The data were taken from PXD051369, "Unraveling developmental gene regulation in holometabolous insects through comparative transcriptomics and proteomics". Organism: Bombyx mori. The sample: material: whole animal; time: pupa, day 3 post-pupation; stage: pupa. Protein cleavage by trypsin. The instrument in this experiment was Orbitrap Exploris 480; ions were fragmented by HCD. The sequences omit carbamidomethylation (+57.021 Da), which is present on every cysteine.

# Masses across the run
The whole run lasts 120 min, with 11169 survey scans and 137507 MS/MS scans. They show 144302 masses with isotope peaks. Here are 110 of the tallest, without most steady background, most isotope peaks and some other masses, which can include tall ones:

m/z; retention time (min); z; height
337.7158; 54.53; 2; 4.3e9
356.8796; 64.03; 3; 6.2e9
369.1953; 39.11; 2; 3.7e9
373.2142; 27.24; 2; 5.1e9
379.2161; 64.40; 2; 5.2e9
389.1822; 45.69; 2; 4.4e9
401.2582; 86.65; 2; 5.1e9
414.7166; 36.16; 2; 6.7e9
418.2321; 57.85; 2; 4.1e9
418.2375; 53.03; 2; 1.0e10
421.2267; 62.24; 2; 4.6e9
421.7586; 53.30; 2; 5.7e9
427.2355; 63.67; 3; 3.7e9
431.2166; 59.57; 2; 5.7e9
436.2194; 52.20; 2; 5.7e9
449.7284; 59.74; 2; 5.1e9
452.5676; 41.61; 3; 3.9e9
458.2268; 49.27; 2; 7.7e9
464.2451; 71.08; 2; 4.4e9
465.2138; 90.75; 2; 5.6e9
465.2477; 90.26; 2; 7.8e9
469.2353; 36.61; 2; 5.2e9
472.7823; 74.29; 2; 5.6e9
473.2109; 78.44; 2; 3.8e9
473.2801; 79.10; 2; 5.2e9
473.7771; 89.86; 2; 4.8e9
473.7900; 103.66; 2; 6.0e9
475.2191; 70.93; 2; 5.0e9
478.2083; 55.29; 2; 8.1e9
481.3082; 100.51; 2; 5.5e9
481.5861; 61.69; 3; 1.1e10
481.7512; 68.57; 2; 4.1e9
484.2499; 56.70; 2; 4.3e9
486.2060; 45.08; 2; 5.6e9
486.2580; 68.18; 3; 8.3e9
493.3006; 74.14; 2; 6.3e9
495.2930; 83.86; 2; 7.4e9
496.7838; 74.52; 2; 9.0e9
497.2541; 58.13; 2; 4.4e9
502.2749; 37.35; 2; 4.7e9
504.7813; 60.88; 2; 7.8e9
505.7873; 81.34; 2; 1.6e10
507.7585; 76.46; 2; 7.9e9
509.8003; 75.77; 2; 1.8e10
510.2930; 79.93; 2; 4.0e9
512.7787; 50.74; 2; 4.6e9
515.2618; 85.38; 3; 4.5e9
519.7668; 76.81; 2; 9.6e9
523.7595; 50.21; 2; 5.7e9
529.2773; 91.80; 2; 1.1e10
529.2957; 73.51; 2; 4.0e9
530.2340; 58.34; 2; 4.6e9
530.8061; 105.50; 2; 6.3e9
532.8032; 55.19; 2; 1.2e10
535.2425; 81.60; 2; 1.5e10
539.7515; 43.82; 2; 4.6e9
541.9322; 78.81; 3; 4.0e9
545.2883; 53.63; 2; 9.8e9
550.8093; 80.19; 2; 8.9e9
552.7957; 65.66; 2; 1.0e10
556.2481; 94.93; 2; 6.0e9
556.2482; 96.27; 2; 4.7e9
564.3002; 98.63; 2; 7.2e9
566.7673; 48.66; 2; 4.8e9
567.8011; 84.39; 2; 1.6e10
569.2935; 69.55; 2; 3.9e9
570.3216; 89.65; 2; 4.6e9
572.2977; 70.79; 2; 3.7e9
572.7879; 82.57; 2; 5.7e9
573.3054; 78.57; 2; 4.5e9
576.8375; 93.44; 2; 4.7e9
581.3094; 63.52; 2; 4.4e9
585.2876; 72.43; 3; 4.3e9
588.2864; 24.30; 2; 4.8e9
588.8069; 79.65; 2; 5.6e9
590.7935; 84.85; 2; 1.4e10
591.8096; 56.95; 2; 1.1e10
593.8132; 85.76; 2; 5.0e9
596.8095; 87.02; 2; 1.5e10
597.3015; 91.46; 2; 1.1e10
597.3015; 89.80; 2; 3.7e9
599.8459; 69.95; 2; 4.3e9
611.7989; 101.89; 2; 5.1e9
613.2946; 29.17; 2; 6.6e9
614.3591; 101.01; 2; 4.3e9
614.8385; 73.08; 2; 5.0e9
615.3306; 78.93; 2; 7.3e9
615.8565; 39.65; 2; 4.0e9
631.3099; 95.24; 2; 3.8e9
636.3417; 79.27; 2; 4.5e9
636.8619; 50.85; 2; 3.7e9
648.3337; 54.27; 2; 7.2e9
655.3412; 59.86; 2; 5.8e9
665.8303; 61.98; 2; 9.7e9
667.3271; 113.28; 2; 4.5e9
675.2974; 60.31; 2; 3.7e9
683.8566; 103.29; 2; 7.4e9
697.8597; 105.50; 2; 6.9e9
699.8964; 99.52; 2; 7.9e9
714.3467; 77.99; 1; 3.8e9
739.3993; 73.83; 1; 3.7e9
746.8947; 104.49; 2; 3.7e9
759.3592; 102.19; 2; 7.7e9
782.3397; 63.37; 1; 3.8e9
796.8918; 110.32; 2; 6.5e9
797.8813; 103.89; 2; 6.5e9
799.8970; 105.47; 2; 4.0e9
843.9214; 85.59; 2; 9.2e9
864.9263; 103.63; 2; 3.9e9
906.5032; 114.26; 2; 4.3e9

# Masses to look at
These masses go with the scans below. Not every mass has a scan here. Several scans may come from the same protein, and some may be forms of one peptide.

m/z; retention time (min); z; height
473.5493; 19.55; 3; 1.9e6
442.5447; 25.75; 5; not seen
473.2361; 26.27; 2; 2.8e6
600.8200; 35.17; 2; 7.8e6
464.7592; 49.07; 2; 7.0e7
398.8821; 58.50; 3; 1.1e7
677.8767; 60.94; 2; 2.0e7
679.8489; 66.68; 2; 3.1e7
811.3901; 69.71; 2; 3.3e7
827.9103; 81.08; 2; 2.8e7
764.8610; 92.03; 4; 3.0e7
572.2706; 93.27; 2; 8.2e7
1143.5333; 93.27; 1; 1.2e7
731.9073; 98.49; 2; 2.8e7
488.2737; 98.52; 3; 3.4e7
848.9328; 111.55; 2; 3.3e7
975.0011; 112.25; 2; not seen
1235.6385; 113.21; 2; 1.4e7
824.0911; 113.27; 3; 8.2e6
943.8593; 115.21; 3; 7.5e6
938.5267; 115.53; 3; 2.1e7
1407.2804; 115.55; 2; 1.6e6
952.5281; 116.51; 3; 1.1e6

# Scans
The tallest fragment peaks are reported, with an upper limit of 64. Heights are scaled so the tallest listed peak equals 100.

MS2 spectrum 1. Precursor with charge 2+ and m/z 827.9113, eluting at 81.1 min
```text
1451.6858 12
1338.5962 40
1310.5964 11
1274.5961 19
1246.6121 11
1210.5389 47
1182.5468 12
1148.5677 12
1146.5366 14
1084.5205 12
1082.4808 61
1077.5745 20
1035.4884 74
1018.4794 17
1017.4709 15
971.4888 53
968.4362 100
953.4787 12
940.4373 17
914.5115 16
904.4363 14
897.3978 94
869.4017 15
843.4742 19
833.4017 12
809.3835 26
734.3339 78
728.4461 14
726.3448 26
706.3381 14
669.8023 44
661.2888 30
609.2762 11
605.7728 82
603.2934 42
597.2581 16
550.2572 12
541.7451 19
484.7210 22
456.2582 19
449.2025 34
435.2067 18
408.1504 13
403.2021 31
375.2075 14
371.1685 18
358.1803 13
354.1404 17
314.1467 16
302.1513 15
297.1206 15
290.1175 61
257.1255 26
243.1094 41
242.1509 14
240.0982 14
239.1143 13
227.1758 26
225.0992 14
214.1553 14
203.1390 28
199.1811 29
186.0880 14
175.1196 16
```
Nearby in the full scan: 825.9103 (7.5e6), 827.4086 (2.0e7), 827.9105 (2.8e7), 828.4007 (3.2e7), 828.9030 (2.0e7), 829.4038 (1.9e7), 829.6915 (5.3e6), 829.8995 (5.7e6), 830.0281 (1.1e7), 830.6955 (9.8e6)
Annotated peaks: none
Leading candidate: unassigned

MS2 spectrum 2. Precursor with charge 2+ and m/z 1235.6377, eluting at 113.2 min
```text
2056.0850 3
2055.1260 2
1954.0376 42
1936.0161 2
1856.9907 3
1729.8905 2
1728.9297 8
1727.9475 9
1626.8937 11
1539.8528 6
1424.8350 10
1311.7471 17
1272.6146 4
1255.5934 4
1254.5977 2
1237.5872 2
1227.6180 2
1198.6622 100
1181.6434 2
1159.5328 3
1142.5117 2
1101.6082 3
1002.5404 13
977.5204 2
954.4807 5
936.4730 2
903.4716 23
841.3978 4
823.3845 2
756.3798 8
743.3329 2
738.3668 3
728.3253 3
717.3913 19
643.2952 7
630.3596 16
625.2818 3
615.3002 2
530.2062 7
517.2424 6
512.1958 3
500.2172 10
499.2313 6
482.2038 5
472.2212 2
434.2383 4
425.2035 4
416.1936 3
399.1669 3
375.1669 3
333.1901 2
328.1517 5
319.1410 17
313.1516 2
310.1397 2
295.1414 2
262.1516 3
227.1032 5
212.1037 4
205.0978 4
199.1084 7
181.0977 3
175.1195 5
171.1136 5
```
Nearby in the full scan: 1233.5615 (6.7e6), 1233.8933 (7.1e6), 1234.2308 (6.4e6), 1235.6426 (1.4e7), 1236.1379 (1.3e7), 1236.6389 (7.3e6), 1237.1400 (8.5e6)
Annotated peaks: y1 +R 175.1195, y2 +S 262.1516, y3 +A 333.1901, y4 +T 434.2383, y6 +PV 630.3596, y7 +S 717.3913, y8 +W 903.4716, y9 +V 1002.5404, y10 +V 1101.6082, y11 +P 1198.6622, y12 +L 1311.7471, y13 +L 1424.8350, y14 +D 1539.8528, y15 +S 1626.8937, y16 +T 1727.9475, y17 +E 1856.9907, y18 +P 1954.0376, y18 2+ 977.5204, b2 +FG 205.0978, b3 +N 319.1410, b4 +P 416.1936, b5 +T 517.2424, b7 +PE 743.3329, b11 1159.5328, b12 +L 1272.6146, y11-NH3 1181.6434, y18-H2O 1936.0161, b4-NH3 399.1669, b5-H2O 499.2313, b5-NH3 500.2172, b11-NH3 1142.5117, b12-H2O 1254.5977, b12-NH3 1255.5934, PT-CO internal 171.1136, PT-H2O internal 181.0977, PT internal 199.1084, NP internal 212.1037, PE internal 227.1032, NPT-H2O internal 295.1414, TPE-H2O internal 310.1397, NPT internal 313.1516, TPE internal 328.1517, PTPE internal 425.2035, PETSDL internal 643.2952
Leading candidate: FGNPTPETSDLLPVVWSPVTASR, very strong
Protein: Carboxylic ester hydrolase (A0A8R2DK92)

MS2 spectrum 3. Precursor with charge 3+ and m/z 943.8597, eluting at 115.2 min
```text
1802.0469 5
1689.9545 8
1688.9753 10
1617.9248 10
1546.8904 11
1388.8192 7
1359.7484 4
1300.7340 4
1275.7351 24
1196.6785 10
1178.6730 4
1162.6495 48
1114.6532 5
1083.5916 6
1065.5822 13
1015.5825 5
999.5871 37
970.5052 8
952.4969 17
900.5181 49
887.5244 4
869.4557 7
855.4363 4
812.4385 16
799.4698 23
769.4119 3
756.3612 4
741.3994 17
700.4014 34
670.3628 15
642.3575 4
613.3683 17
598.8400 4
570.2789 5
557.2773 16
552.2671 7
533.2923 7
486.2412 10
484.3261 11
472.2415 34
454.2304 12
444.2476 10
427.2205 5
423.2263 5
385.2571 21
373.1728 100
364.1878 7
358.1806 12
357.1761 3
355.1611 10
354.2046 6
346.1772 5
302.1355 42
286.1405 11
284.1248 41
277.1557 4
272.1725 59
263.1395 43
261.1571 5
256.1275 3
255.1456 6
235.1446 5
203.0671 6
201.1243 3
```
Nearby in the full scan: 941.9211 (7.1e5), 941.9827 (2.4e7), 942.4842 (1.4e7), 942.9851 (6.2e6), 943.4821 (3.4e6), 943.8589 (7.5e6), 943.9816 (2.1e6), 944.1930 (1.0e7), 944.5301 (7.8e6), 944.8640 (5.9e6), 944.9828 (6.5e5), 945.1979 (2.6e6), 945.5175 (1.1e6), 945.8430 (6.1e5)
Annotated peaks: y2 +PR 272.1725, y3 +L 385.2571, y4 +V 484.3261, y5 +E 613.3683, y6 +S 700.4014, y7 +V 799.4698, y8 +T 900.5181, y9 +V 999.5871, y10 +Y 1162.6495, y11 +L 1275.7351, y12 +L 1388.8192, y14 +GT 1546.8904, y15 +A 1617.9248, y16 +A 1688.9753, y17 +L 1802.0469, b2 +DS 203.0671, b3 +V 302.1355, b4 +A 373.1728, b5 +V 472.2415, y2-NH3 255.1456, y20-H2O 2+ 1065.5822, b3-H2O 284.1248, b4-H2O 355.1611, b5-H2O 454.2304, a5 444.2476, VT internal 201.1243, YV-CO internal 235.1446, YV internal 263.1395, LY internal 277.1557, YVT-H2O internal 346.1772, PIM[+15.9949] internal 358.1806, YVT internal 364.1878, PIM[+15.9949]Q internal 486.2412, PIM[+15.9949]QA internal 557.2773, PIM[+15.9949]QAL internal 670.3628
Leading candidate: DSVAVPIM[+15.9949]QALAAGTLLYVTVSEVLPR, strong
Protein: Zinc/iron transporter (A0A8R2AKD4)

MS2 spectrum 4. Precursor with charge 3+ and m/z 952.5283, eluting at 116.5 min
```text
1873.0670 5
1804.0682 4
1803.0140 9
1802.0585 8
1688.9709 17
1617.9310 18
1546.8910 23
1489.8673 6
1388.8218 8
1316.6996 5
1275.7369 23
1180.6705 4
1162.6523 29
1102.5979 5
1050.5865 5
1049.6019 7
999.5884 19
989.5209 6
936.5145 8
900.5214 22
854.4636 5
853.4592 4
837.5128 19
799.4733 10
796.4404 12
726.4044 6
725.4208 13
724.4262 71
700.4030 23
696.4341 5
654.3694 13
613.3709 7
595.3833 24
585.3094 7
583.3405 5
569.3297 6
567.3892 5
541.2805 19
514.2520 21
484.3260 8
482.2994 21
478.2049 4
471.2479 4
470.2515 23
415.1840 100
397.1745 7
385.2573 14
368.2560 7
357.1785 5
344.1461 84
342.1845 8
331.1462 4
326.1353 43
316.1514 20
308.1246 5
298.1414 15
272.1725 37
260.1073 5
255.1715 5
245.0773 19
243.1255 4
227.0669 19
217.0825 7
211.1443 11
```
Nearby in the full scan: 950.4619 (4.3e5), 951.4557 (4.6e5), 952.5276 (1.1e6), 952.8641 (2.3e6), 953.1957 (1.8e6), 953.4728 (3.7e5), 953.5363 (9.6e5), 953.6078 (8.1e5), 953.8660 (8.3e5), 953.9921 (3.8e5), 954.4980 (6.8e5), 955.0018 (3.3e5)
Against scan 3, the neutral mass is about 26.01 Da heavier. The peaks in common include that scan's y9, y10, y11, y12, y14, y15, y16 and y17.
Annotated peaks: y2 +PR 272.1725, y3 +L 385.2573, y4 +V 484.3260, y5 +E 613.3709, y6 +S 700.4030, y7 +V 799.4733, y8 +T 900.5214, y9 +V 999.5884, y10 +Y 1162.6523, y11 +L 1275.7369, y12 +L 1388.8218, y13 +T 1489.8673, y14 +G 1546.8910, y15 +A 1617.9310, y16 +A 1688.9709, y17 +L 1802.0585, b2 +[+42.0106]-DS 245.0773, b3 +V 344.1461, b4 +A 415.1840, b5 +V 514.2520, b2-H2O 227.0669, b3-H2O 326.1353, b4-H2O 397.1745, a2 217.0825, a3 316.1514, PI internal 211.1443, MQ internal 260.1073, MQA internal 331.1462, PIM internal 342.1845, PIMQA internal 541.2805, PIMQAL internal 654.3694
Leading candidate: [+42.0106]-DSVAVPIMQALAAGTLLYVTVSEVLPR, strong
Protein: Zinc/iron transporter (A0A8R2AKD4)

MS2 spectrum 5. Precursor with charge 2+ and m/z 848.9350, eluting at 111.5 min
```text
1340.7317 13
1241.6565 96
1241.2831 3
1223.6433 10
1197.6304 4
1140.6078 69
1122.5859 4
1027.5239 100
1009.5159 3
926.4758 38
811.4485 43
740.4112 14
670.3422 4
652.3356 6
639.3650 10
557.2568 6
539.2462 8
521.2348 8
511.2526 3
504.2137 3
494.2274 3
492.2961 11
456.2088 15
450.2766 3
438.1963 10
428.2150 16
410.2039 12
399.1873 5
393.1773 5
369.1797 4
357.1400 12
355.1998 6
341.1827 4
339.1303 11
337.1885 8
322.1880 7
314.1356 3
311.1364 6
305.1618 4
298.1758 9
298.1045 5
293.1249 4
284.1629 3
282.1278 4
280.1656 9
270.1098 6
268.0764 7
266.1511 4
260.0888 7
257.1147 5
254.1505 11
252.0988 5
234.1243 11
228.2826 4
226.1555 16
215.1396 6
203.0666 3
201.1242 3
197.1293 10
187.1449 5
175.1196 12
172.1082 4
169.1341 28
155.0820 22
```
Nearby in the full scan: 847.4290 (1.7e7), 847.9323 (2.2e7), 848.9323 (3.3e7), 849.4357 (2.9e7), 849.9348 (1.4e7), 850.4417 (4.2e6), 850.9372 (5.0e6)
Annotated peaks: y1 +R 175.1196, y2 +F 322.1880, y4 +GL 492.2961, y5 +F 639.3650, y6 +T 740.4112, y7 +A 811.4485, y8 +D 926.4758, y9 +T 1027.5239, y10 +L 1140.6078, y11 +T 1241.6565, y12 +V 1340.7317, b2 +SD 203.0666, b3 +G 260.0888, b4 +P 357.1400, b5 +V 456.2088, b6 +T 557.2568, b7 +L 670.3422, y2-NH3 305.1618, y9-H2O 1009.5159, y11-H2O 1223.6433, b4-H2O 339.1303, b5-H2O 438.1963, b6-H2O 539.2462, b7-H2O 652.3356, a5 428.2150, GP internal 155.0820, PV-CO internal 169.1341, TL-CO internal 187.1449, PV internal 197.1293, VT internal 201.1242, TL internal 215.1396, GPV internal 254.1505, DGP internal 270.1098, PVT-H2O internal 280.1656, PVT internal 298.1758, GPVT internal 355.1998, DGPV internal 369.1797
Leading candidate: SDGPVTLTDATFGLFR, very strong
Protein: Carboxylic ester hydrolase (A0A8R2DK92)

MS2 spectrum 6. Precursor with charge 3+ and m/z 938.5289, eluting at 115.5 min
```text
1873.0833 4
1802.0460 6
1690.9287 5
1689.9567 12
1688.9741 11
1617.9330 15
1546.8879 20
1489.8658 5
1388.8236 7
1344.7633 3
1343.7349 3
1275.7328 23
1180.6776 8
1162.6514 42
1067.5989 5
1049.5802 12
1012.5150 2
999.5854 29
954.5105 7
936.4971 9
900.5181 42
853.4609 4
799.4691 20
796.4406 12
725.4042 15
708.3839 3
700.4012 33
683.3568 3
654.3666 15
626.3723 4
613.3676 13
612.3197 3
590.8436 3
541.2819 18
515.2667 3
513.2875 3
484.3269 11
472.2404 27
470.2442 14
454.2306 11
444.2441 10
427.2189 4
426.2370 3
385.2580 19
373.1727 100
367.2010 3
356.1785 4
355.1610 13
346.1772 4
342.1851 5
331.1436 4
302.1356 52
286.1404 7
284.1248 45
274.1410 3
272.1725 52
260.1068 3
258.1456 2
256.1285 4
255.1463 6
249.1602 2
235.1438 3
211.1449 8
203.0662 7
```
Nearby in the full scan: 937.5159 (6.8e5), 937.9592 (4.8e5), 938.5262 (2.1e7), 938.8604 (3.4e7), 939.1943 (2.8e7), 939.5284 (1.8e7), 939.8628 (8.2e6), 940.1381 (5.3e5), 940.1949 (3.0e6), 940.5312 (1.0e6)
Against scan 3, this peptide measures about 15.99 Da lighter. Shared peaks include that scan's y9, y10, y11, y12, y14, y15, y16 and y17.
Annotated peaks: y2 +PR 272.1725, y3 +L 385.2580, y4 +V 484.3269, y5 +E 613.3676, y6 +S 700.4012, y7 +V 799.4691, y8 +T 900.5181, y9 +V 999.5854, y10 +Y 1162.6514, y11 +L 1275.7328, y12 +L 1388.8236, y13 +T 1489.8658, y14 +G 1546.8879, y15 +A 1617.9330, y16 +A 1688.9741, y17 +L 1802.0460, y18 +A 1873.0833, b2 +DS 203.0662, b3 +V 302.1356, b4 +A 373.1727, b5 +V 472.2404, b10 1012.5150, y2-NH3 255.1463, b3-H2O 284.1248, b4-H2O 355.1610, b5-H2O 454.2306, a3 274.1410, a5 444.2441, PI internal 211.1449, SVA internal 258.1456, MQ internal 260.1068, MQA internal 331.1436, PIM internal 342.1851, PIMQ internal 470.2442, PIMQA internal 541.2819, PIMQAL internal 654.3666
Leading candidate: DSVAVPIMQALAAGTLLYVTVSEVLPR, strong
Protein: Zinc/iron transporter (A0A8R2AKD4)

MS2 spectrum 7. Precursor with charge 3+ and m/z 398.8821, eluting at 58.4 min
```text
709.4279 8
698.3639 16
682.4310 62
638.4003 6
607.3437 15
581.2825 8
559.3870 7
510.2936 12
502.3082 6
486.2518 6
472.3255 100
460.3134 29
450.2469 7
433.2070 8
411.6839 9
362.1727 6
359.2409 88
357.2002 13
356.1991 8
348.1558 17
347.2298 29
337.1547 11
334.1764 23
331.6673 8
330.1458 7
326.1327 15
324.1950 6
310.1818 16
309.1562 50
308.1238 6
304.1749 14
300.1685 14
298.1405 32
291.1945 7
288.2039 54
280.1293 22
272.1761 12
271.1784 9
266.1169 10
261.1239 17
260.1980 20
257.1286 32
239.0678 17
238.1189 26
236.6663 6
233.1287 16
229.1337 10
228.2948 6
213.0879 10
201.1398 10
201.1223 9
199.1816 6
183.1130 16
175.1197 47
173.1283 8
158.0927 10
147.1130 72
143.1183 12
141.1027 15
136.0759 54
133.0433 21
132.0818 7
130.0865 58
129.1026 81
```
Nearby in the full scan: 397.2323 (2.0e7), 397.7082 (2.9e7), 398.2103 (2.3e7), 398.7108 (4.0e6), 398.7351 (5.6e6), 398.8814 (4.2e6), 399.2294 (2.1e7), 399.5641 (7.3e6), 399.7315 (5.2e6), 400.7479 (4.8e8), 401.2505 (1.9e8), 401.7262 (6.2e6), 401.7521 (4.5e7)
Annotated peaks: y1 +K 147.1130, y2 +I 260.1980, y5 +HQL 638.4003, b7 2+ 411.6839, y1-H2O 129.1026, y1-NH3 130.0865, a1 133.0433
Leading candidate: CPDIAHQLIK, strong
Protein: Membrane-bound alkaline phosphatase (Alp-m, P29523)

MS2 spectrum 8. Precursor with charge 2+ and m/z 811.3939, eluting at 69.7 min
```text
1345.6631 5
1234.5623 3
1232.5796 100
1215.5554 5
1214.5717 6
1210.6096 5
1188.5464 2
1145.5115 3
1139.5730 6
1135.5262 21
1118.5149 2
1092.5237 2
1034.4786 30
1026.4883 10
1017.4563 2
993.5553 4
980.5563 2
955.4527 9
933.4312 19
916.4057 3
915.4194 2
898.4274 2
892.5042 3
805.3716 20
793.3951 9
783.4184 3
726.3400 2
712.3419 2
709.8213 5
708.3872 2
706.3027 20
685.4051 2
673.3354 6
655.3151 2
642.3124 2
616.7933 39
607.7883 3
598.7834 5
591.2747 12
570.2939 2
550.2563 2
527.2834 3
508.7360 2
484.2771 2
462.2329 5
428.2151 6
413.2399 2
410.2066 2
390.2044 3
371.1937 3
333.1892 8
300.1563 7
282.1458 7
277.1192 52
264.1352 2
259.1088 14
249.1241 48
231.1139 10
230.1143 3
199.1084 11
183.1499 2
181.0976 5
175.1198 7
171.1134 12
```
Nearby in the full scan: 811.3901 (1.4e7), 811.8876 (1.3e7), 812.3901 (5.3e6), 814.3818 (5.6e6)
Annotated peaks: y1 +R 175.1198, y3 +GT 333.1892, y4 +E 462.2329, y5 +E 591.2747, y6 +D 706.3027, y7 +V 805.3716, y8 +Q 933.4312, y9 +T 1034.4786, y10 +T 1135.5262, y11 +P 1232.5796, y11 2+ 616.7933, y12 +L 1345.6631, y12 2+ 673.3354, b2 +EF 277.1192, b3 +L 390.2044, y8-H2O 915.4194, y8-NH3 916.4057, y9-NH3 1017.4563, y9-H2O 2+ 508.7360, y11-H2O 1214.5717, y11-NH3 1215.5554, y11-H2O 2+ 607.7883, b2-H2O 259.1088, b5-H2O 570.2939, a2 249.1241, PT-CO internal 171.1134, PT-H2O internal 181.0976, PT internal 199.1084, TQ internal 230.1143, PTT-H2O internal 282.1458, PTT internal 300.1563, LPTT internal 413.2399, PTTQ internal 428.2151, PTTQV internal 527.2834, PTTQVD internal 642.3124
Leading candidate: EFLPTTQVDEEGTR, very strong
Protein: Membrane-bound alkaline phosphatase (Alp-m, P29523)

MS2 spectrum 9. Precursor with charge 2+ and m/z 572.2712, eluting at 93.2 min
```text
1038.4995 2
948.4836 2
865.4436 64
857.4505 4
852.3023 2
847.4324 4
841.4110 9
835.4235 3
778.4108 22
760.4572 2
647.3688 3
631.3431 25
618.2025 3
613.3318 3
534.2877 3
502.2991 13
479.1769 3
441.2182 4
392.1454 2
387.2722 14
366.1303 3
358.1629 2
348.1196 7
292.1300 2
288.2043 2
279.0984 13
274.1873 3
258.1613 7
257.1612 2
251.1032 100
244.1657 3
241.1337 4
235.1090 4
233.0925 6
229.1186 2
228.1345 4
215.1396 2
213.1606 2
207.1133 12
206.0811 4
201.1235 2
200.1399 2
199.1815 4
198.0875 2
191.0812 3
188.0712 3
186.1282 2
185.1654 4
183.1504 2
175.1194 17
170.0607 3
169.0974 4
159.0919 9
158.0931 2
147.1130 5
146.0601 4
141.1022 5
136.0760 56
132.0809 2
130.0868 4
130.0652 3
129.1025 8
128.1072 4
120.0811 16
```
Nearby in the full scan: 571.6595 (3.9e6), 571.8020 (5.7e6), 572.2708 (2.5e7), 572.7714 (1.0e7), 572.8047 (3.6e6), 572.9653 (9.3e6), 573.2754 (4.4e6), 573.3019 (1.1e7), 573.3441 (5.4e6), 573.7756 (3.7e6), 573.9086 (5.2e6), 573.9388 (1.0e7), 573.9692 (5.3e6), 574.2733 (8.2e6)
Annotated peaks: y1 +R 175.1194, y2 +V 274.1873, y3 +L 387.2722, y4 +D 502.2991, y5 +E 631.3431, y6 +F 778.4108, y7 +S 865.4436, b2 +DY 279.0984, b3 +S 366.1303, y1-NH3 158.0931, y2-NH3 257.1612, y5-H2O 613.3318, y7-H2O 847.4324, b3-H2O 348.1196, a2 251.1032, LV-CO internal 185.1654, DL-CO internal 201.1235, SF-CO internal 207.1133, LV internal 213.1606, DL internal 229.1186, SF internal 235.1090, EDL internal 358.1629, FED internal 392.1454, SFED internal 479.1769, immonium F 120.0811, immonium Y 136.0760
Leading candidate: DYSFEDLVR, very strong
Protein: Carboxylic ester hydrolase (A0A8R2DK92)

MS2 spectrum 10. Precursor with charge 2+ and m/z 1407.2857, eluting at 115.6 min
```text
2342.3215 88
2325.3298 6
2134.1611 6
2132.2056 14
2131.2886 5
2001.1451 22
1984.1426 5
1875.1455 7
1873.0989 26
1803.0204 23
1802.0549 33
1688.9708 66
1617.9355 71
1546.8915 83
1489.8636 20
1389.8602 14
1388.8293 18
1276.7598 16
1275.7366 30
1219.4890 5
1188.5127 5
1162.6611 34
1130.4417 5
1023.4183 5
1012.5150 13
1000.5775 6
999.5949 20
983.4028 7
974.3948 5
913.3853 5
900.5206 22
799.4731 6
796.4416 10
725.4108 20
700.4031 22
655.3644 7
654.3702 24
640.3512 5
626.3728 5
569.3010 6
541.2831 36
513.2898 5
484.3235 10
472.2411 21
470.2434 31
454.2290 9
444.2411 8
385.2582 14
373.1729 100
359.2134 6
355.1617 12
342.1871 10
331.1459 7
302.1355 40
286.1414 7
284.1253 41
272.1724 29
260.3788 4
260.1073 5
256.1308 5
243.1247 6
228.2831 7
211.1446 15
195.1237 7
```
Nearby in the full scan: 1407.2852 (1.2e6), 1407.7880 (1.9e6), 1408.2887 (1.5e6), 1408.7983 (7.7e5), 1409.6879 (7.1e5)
Same neutral mass as scan 6, at another charge and at about the same time. The peaks in common include that scan's y11, y12, y13, y14, y15, y16, y17 and y18.
Annotated peaks: y2 +PR 272.1724, y3 +L 385.2582, y4 +V 484.3235, y6 +SE 700.4031, y7 +V 799.4731, y8 +T 900.5206, y9 +V 999.5949, y10 +Y 1162.6611, y11 +L 1275.7366, y12 +L 1388.8293, y13 +T 1489.8636, y14 +G 1546.8915, y15 +A 1617.9355, y16 +A 1688.9708, y17 +L 1802.0549, y18 +A 1873.0989, y19 +Q 2001.1451, y20 +M 2132.2056, y22 +PI 2342.3215, b3 +DSV 302.1355, b4 +A 373.1729, b5 +V 472.2411, b6 +P 569.3010, b10 1012.5150, y19-NH3 1984.1426, y22-NH3 2325.3298, b3-H2O 284.1253, b4-H2O 355.1617, b5-H2O 454.2290, PI internal 211.1446, MQ internal 260.1073, MQA internal 331.1459, PIM internal 342.1871, PIMQ internal 470.2434, PIMQA internal 541.2831, PIMQAL internal 654.3702
Leading candidate: DSVAVPIMQALAAGTLLYVTVSEVLPR, very strong
Protein: Zinc/iron transporter (A0A8R2AKD4)

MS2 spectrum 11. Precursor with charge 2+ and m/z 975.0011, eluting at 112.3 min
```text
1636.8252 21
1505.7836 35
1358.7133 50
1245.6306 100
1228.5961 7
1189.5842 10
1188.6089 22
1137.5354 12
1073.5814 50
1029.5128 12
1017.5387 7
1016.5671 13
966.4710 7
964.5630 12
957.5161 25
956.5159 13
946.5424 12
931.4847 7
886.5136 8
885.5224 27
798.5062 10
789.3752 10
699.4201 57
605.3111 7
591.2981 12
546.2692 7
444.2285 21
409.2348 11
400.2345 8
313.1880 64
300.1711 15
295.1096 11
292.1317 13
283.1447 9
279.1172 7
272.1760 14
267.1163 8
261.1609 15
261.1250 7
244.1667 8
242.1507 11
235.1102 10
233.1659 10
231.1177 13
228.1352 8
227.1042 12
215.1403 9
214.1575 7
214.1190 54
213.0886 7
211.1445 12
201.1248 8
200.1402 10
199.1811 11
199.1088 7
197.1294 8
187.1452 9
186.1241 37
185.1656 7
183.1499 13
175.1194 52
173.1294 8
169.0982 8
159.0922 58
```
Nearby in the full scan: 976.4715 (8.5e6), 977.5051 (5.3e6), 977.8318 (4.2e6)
Annotated peaks: y1 +R 175.1194, y7 699.4201, y9 +SV 885.5224, y10 +M 1016.5671, y11 +G 1073.5814, y12 +D 1188.6089, y13 +G 1245.6306, y14 +L 1358.7133, y15 +F 1505.7836, y16 +M 1636.8252, b2 +NV 214.1190, b3 +V 313.1880, b4 +M 444.2285, b5 +F 591.2981, y3-NH3 300.1711, y13-NH3 1228.5961, a2 186.1241, TL-CO internal 187.1452, VP internal 197.1294, PT internal 199.1088, TL internal 215.1403, VM internal 231.1177, FL-CO internal 233.1659, FL internal 261.1609, MF internal 279.1172
Leading candidate: NVVMFLGDGMSVPTLAAAR, very strong
Protein: Membrane-bound alkaline phosphatase (Alp-m, P29523)

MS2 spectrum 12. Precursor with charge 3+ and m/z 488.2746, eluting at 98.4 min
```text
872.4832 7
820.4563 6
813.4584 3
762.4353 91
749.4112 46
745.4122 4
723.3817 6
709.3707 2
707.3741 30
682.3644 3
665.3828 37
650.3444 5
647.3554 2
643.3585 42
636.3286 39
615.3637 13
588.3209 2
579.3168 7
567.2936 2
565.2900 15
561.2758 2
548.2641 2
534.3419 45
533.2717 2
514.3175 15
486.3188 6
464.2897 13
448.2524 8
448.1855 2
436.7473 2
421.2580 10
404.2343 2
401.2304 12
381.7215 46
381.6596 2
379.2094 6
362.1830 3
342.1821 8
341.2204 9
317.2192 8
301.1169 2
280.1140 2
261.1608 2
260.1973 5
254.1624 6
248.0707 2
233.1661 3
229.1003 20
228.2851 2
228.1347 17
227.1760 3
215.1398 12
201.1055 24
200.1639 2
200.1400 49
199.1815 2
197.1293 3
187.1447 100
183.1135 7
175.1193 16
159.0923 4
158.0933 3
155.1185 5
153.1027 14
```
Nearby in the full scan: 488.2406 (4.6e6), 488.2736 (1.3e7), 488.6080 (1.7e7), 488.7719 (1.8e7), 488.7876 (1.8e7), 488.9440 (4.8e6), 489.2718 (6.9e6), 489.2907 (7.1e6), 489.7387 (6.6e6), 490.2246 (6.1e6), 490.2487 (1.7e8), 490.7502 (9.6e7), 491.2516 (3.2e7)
Annotated peaks: y2 +LK 260.1973, y3 +G 317.2192, y4 +F 464.2897, y5 +D 579.3168, y6 +A 650.3444, y7 +G 707.3741, y8 +I 820.4563, b2 +RP 254.1624, b3 +F 401.2304, b4 +L 514.3175, b5 +E 643.3585, b7 +IG 813.4584, b10-NH3 2+ 565.2900, a4 486.3188, a5 615.3637
Leading candidate: RPFLEIGADFGLK, very strong
Protein: Carboxylic ester hydrolase (A0A8R2DK92)

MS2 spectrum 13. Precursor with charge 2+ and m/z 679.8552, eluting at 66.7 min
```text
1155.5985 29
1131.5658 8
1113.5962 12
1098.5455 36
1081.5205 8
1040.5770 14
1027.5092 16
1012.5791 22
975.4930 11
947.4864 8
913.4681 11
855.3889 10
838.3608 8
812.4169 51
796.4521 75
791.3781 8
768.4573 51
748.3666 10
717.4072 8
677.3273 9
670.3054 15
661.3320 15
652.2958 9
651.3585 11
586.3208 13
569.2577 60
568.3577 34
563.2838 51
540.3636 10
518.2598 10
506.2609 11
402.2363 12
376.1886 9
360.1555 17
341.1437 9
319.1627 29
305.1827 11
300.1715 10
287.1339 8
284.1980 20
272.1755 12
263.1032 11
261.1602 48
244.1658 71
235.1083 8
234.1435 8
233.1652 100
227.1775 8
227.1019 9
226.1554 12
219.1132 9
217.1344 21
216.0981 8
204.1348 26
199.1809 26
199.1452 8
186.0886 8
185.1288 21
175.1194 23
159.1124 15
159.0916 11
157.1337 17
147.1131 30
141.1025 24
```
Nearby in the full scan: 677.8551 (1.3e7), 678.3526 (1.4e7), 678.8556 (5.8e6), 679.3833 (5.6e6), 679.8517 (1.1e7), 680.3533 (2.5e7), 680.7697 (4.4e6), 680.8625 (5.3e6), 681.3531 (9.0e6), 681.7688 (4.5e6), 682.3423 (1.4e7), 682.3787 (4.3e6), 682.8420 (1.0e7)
Annotated peaks: y1 +K 147.1131, y2 +P 244.1658, y5 +NLD 586.3208, y7 +PE 812.4169, y8 +T 913.4681, y9 +N 1027.5092, y10 +A 1098.5455, b2 +FL 261.1602, y2-H2O 226.1554, y10-NH3 1081.5205, a2 233.1652, ANT internal 287.1339, PEN internal 341.1437, PENLD internal 569.2577
Leading candidate: FLANTPENLDPK, very strong
Protein: Carboxylic ester hydrolase (A0A8R2DK92)

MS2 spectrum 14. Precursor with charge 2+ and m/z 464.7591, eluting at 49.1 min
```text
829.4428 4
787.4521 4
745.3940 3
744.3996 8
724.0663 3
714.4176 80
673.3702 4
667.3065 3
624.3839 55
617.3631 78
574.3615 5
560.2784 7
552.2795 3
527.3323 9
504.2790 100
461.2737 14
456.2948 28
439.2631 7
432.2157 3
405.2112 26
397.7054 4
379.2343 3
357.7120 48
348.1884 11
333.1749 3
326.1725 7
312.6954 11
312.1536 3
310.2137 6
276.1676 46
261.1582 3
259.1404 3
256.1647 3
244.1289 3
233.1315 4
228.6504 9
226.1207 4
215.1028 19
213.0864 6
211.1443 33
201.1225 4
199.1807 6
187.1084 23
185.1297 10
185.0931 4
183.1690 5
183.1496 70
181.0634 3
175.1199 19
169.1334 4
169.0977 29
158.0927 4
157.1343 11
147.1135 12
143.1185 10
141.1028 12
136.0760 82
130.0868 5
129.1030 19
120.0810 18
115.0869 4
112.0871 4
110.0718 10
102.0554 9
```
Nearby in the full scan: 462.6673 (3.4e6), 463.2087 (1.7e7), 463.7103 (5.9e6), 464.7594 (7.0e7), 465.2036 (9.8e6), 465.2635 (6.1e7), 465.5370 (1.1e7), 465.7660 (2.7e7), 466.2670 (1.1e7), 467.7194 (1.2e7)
Annotated peaks: y1 +R 175.1199, y2 +T 276.1676, y3 +E 405.2112, y4 +V 504.2790, y5 +L 617.3631, y6 +P 714.4176, y6 2+ 357.7120, y7 +D 829.4428, b2 +VD 215.1028, b3 +P 312.1536, y1-NH3 158.0927, y2-NH3 259.1404, y4-NH3 2+ 244.1289, a2 187.1084, PL-CO internal 183.1496, DP-CO internal 185.0931, PL internal 211.1443, DP internal 213.0864, PLV internal 310.2137, DPL internal 326.1725, immonium E 102.0554, immonium R-NH3 112.0871
Leading candidate: VDPLVETR, very strong
Protein: Carboxylic ester hydrolase (A0A8R2DK92)

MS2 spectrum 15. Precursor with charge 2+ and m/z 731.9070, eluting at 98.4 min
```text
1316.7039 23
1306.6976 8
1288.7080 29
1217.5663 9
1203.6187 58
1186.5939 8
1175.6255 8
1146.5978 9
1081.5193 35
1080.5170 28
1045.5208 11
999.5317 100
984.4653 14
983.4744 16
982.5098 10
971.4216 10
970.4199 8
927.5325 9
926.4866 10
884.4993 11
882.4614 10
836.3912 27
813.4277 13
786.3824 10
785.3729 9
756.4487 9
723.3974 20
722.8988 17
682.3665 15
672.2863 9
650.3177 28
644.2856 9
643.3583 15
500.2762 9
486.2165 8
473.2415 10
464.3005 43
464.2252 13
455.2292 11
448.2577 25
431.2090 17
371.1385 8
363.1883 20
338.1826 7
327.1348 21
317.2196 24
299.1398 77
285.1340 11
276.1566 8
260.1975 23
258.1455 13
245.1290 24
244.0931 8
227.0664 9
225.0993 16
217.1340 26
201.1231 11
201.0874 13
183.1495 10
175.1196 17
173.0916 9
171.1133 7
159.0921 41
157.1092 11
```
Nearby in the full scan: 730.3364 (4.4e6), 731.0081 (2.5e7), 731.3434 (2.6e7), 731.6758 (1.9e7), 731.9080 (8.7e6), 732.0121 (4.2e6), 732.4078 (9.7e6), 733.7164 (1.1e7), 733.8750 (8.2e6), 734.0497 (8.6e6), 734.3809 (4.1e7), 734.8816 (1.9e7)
Same neutral mass as scan 12, in a different charge state and at about the same time. The peaks in common include that scan's b5, y2 and y3.
Annotated peaks: y2 +LK 260.1975, y3 +G 317.2196, y12 1306.6976, b5 643.3583, b6 +I 756.4487, b8 +GA 884.4993, b9 +D 999.5317, b10 +F 1146.5978, b11 +G 1203.6187, b12 +L 1316.7039, y12-H2O 1288.7080, b9-NH3 982.5098, b11-NH3 1186.5939, a11 1175.6255, precursor-H2O 2+ 722.8988, precursor-NH3 2+ 723.3974, GAD internal 244.0931
Leading candidate: RPFLEIGADFGLK, very strong
Protein: Carboxylic ester hydrolase (A0A8R2DK92)

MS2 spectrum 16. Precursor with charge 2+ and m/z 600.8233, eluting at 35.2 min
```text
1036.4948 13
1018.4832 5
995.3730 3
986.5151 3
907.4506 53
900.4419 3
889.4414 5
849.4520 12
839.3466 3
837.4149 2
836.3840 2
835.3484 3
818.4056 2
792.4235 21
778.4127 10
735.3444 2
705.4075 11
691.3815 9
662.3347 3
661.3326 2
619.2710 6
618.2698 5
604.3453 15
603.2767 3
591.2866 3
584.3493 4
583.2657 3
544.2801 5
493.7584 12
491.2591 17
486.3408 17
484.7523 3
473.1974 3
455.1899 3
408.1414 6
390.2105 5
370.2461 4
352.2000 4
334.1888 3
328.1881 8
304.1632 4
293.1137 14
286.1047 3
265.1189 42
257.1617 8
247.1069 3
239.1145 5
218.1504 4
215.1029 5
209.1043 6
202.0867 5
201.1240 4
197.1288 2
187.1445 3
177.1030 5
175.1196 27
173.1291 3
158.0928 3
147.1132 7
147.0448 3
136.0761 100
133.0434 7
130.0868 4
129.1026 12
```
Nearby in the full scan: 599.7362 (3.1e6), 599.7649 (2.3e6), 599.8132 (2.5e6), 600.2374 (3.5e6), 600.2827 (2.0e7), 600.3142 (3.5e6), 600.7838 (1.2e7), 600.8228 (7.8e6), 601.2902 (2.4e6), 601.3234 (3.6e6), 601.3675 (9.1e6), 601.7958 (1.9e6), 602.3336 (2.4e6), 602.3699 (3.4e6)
Annotated peaks: y1 +K 147.1132, y2 +A 218.1504, y7 691.3815, y8 +S 778.4127, y9 +A 849.4520, y10 +H 986.5151, y10 2+ 493.7584, y11 2+ +T 544.2801, b3 +ITH 352.2000, b6 2+ +ASP 304.1632, y1-H2O 129.1026, y1-NH3 130.0868, y2-NH3 201.1240, y10-H2O 2+ 484.7523, b2-H2O 197.1288, b3-H2O 334.1888, a2 187.1445
Leading candidate: ITHASPAGTFAK, very strong
Protein: Membrane-bound alkaline phosphatase (Alp-m, P29523)
Another precursor seems to contribute: YEDSTLTTNR, 2+, precursor 600.28. Ions: y1 175.1196, b2 293.1137, y3 390.2105, b3 408.1414, y4 491.2591, y5 604.3453, y7 792.4235, y8 907.4506, y9 1036.4948

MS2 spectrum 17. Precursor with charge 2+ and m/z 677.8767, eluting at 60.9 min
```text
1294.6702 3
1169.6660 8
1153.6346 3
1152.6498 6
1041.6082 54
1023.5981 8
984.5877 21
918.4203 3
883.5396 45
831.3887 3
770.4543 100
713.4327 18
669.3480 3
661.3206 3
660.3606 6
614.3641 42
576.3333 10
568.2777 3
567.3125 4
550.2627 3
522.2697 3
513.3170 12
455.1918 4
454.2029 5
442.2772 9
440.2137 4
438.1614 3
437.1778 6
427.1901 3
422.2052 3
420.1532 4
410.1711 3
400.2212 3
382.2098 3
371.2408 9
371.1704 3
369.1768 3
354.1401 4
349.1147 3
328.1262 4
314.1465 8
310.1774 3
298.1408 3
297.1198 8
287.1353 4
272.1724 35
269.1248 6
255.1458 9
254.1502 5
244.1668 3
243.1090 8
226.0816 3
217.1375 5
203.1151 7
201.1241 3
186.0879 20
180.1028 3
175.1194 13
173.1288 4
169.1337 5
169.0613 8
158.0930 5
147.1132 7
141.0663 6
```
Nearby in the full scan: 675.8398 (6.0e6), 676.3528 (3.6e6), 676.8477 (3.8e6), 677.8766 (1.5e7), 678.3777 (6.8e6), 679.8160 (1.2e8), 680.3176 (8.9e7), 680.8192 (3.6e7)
Annotated peaks: y1 +R 175.1194, y2 +P 272.1724, y3 +V 371.2408, y4 +A 442.2772, y5 +A 513.3170, y6 +T 614.3641, y7 +V 713.4327, y8 +G 770.4543, y9 +L 883.5396, y10 +T 984.5877, y11 +G 1041.6082, y12 +Q 1169.6660, b2 +AN 186.0879, b3 +Q 314.1465, b4 +G 371.1704, y2-NH3 255.1458, y11-H2O 1023.5981, y12-NH3 1152.6498, y12-H2O 2+ 576.3333, b2-NH3 169.0613, b3-NH3 297.1198, b4-NH3 354.1401, b5-H2O 454.2029, b5-NH3 455.1918, b6-NH3 568.2777, a2 158.0930, VT-CO internal 173.1288, VT internal 201.1241, NQ internal 243.1090, QGT-H2O internal 269.1248, QGT internal 287.1353, QGTL internal 400.2212
Leading candidate: ANQGTLGVTAAVPR, very strong
Protein: Membrane-bound alkaline phosphatase (Alp-m, P29523)

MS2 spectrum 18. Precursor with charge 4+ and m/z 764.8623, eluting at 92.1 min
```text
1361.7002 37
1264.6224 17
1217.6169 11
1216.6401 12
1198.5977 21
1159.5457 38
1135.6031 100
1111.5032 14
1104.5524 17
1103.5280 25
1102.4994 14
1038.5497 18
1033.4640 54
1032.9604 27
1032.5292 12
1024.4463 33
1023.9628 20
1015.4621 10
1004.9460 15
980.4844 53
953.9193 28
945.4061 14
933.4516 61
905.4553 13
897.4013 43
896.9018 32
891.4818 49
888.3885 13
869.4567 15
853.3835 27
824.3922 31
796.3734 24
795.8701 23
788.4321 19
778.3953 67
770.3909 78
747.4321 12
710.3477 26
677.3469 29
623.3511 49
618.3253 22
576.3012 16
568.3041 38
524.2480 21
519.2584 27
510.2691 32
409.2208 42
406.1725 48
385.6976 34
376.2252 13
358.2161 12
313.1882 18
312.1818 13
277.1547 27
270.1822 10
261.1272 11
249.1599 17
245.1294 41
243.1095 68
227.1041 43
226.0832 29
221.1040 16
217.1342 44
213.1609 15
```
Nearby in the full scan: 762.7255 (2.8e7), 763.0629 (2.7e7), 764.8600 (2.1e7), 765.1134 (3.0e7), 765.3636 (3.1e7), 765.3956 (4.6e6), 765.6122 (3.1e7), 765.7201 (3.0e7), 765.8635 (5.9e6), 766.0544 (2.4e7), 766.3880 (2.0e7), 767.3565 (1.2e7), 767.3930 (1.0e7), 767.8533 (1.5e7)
Annotated peaks: none
Leading candidate: no confident match
Some peaks fit a peptide that may have been co-isolated: HTTGILM[+15.9949]YPEPFITTTAAGEK, 3+, precursor 765.39. Ions: b5 510.2691, y6 576.3012, b6 623.3511, y7 677.3469, b7 770.3909, y8 778.3953, y9 891.4818, b8 933.4516, y10 1038.5497, y11 1135.6031, b10 1159.5457, y13 1361.7002

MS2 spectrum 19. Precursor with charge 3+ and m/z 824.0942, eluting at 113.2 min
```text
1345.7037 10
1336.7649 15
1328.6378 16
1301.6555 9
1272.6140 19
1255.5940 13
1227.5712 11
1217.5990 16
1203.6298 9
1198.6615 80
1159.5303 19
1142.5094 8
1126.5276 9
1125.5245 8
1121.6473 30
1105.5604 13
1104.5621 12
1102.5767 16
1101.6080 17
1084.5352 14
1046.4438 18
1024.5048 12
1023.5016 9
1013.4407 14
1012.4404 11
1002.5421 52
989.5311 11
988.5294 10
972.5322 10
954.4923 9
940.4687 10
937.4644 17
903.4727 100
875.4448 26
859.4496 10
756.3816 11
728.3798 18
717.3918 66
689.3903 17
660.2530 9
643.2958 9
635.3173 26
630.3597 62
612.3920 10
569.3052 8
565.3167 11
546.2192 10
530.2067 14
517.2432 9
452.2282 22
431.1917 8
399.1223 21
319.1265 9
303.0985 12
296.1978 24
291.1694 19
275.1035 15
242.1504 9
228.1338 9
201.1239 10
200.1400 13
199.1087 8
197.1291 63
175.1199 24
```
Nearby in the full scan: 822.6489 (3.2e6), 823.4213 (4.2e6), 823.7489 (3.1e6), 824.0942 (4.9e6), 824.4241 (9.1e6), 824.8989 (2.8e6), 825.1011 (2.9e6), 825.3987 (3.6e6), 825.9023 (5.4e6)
The same neutral mass as scan 2, in a different charge state and at about the same time. Shared peaks include that scan's b12, y1, y6, y7, y8, y9, y10 and y11.
Annotated peaks: y1 +R 175.1199, y6 630.3597, y7 +S 717.3918, y8 +W 903.4727, y9 +V 1002.5421, y10 +V 1101.6080, y11 +P 1198.6615, b5 517.2432, b10 1046.4438, b11 +L 1159.5303, b12 +L 1272.6140, b11-NH3 1142.5094, b12-NH3 1255.5940, PV internal 197.1291, PT internal 199.1087, VT internal 201.1239, PVV internal 296.1978, PETSDL internal 643.2958
Leading candidate: FGNPTPETSDLLPVVWSPVTASR, strong
Protein: Carboxylic ester hydrolase (A0A8R2DK92)
Another precursor seems to contribute: LNHSPFNVNIEVDSNVASDAVVK, 3+, precursor 823.42. Ions: b2 228.1338, b4 452.2282, y7 689.3903, y10 989.5311, b9 1023.5016, y11 1104.5621, y12 1203.6298

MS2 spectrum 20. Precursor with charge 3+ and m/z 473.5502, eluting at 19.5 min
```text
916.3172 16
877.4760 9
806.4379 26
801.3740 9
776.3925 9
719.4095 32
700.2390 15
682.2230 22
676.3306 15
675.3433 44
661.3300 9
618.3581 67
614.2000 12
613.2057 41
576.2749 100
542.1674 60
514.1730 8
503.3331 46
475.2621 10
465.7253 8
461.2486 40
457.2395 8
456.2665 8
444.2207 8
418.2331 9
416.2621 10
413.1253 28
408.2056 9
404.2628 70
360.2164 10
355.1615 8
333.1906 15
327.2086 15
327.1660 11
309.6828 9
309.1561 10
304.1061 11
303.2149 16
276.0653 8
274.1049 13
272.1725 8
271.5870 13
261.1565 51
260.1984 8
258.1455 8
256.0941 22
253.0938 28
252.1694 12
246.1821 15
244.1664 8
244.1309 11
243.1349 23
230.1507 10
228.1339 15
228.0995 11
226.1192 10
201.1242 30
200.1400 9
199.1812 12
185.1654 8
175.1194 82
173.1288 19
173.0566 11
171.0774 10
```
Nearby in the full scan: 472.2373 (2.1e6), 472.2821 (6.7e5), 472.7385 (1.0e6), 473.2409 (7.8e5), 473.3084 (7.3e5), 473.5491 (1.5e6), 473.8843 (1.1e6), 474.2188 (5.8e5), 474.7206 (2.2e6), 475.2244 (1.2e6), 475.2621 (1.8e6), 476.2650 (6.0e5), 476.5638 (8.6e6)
Annotated peaks: y1 +R 175.1194, y2 +K 303.2149, y3 +T 404.2628, y4 +V 503.3331, y4 2+ 252.1694, y5 +D 618.3581, y5 2+ 309.6828, y6 +T 719.4095, y7 +S 806.4379, y8 +A 877.4760, b2 +HD 253.0938, b3 +C 413.1253, b4 +E 542.1674, b4 2+ 271.5870, b5 +A 613.2057, b6 +S 700.2390, b8 +TD 916.3172, b6-H2O 682.2230, a4 514.1730, VT-CO internal 173.1288, VT internal 201.1242, TK internal 230.1507, DC internal 276.0653
Leading candidate: HDCEASTDVTKR, very strong
Protein: Membrane-bound alkaline phosphatase (Alp-m, P29523)

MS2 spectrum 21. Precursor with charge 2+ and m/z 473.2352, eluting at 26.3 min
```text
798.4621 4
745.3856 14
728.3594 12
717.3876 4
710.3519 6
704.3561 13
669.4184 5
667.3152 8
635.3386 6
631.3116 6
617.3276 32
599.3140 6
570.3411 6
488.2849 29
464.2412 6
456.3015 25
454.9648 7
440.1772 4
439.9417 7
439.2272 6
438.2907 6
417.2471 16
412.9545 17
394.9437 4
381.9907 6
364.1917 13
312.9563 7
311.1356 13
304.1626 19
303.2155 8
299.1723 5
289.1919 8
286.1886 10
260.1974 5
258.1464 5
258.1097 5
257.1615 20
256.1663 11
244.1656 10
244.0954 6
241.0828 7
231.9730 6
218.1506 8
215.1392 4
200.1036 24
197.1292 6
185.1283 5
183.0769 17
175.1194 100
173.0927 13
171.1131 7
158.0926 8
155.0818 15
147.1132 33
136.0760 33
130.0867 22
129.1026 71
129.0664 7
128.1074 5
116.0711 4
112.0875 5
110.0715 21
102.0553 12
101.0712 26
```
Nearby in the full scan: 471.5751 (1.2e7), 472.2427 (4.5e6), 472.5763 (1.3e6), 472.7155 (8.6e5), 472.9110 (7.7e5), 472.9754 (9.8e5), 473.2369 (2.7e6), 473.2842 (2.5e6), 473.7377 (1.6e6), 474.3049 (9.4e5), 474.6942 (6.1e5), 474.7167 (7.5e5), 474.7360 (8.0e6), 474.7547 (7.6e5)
Annotated peaks: y1 +R 175.1194, y2 +E 304.1626, y3 +I 417.2471, y4 +A 488.2849, y5 +E 617.3276, y6 +Q 745.3856, y1-NH3 158.0926, y5-H2O 599.3140, y6-NH3 728.3594, y6-H2O 2+ 364.1917, b2-H2O 183.0769, b3-H2O 311.1356, b4-H2O 440.1772, a1 102.0553, a2 173.0927, immonium Q 101.0712, immonium R-NH3 112.0875
Leading candidate: EAQEAIER, very strong
Protein: Membrane-bound alkaline phosphatase (Alp-m, P29523)

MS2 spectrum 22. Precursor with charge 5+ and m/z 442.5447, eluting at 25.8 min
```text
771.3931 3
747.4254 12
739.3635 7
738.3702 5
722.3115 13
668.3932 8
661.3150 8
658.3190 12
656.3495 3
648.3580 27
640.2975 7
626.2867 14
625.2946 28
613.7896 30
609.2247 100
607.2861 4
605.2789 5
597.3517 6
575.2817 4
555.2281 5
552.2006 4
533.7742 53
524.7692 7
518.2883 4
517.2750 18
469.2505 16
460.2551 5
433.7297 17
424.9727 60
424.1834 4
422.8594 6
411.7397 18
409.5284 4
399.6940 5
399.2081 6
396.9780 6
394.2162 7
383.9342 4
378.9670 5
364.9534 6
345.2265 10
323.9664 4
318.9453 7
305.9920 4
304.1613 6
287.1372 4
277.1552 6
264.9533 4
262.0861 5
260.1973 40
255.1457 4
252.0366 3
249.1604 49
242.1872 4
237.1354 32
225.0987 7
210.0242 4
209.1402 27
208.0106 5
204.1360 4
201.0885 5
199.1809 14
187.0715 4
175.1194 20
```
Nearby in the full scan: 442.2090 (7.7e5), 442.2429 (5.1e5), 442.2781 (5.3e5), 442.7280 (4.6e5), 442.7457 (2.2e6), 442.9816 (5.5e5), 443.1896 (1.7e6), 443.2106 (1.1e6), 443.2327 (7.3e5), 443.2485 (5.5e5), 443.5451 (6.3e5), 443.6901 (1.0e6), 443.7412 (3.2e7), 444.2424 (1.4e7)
Annotated peaks: none
Leading candidate: unassigned

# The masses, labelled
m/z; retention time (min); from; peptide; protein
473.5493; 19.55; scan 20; HDCEASTDVTKR; Alp-m
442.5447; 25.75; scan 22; not assigned; -
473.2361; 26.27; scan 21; EAQEAIER; Alp-m
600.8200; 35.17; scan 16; ITHASPAGTFAK; Alp-m
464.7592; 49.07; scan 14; VDPLVETR; Carboxylic ester hydrolase (A0A8R2DK92)
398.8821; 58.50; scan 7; CPDIAHQLIK; Alp-m
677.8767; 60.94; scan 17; ANQGTLGVTAAVPR; Alp-m
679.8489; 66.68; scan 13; FLANTPENLDPK; Carboxylic ester hydrolase (A0A8R2DK92)
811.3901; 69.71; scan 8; EFLPTTQVDEEGTR; Alp-m
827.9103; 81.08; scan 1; not assigned; -
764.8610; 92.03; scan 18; not assigned; -
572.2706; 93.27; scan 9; DYSFEDLVR; Carboxylic ester hydrolase (A0A8R2DK92)
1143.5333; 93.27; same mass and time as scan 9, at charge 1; DYSFEDLVR; Carboxylic ester hydrolase (A0A8R2DK92)
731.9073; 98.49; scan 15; RPFLEIGADFGLK; Carboxylic ester hydrolase (A0A8R2DK92)
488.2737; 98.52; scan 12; RPFLEIGADFGLK; Carboxylic ester hydrolase (A0A8R2DK92)
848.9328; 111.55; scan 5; SDGPVTLTDATFGLFR; Carboxylic ester hydrolase (A0A8R2DK92)
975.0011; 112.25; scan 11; NVVMFLGDGMSVPTLAAAR; Alp-m
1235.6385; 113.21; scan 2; FGNPTPETSDLLPVVWSPVTASR; Carboxylic ester hydrolase (A0A8R2DK92)
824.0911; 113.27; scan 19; FGNPTPETSDLLPVVWSPVTASR; Carboxylic ester hydrolase (A0A8R2DK92)
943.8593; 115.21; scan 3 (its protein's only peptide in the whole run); DSVAVPIM[+15.9949]QALAAGTLLYVTVSEVLPR; Zinc/iron transporter (A0A8R2AKD4) (rests on one peptide)
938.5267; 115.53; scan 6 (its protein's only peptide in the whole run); DSVAVPIMQALAAGTLLYVTVSEVLPR; Zinc/iron transporter (A0A8R2AKD4) (rests on one peptide)
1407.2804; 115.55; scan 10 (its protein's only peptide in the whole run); DSVAVPIMQALAAGTLLYVTVSEVLPR; Zinc/iron transporter (A0A8R2AKD4) (rests on one peptide)
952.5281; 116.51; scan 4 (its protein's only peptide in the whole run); [+42.0106]-DSVAVPIMQALAAGTLLYVTVSEVLPR; Zinc/iron transporter (A0A8R2AKD4) (rests on one peptide)

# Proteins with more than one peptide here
- Scans 2, 5, 9, 12, 13, 14, 15 and 19: 6 peptides of Carboxylic ester hydrolase (A0A8R2DK92). These scans cover residues 24-31, 135-143, 281-296, 309-320 and 484-519 of its 544 residues.
- Scans 7, 8, 11, 16, 17, 20 and 21: 7 peptides of Membrane-bound alkaline phosphatase (Alp-m, P29523). These scans cover residues 52-59, 76-94, 146-171, 194-205, 227-236 and 253-266 of its 550 residues.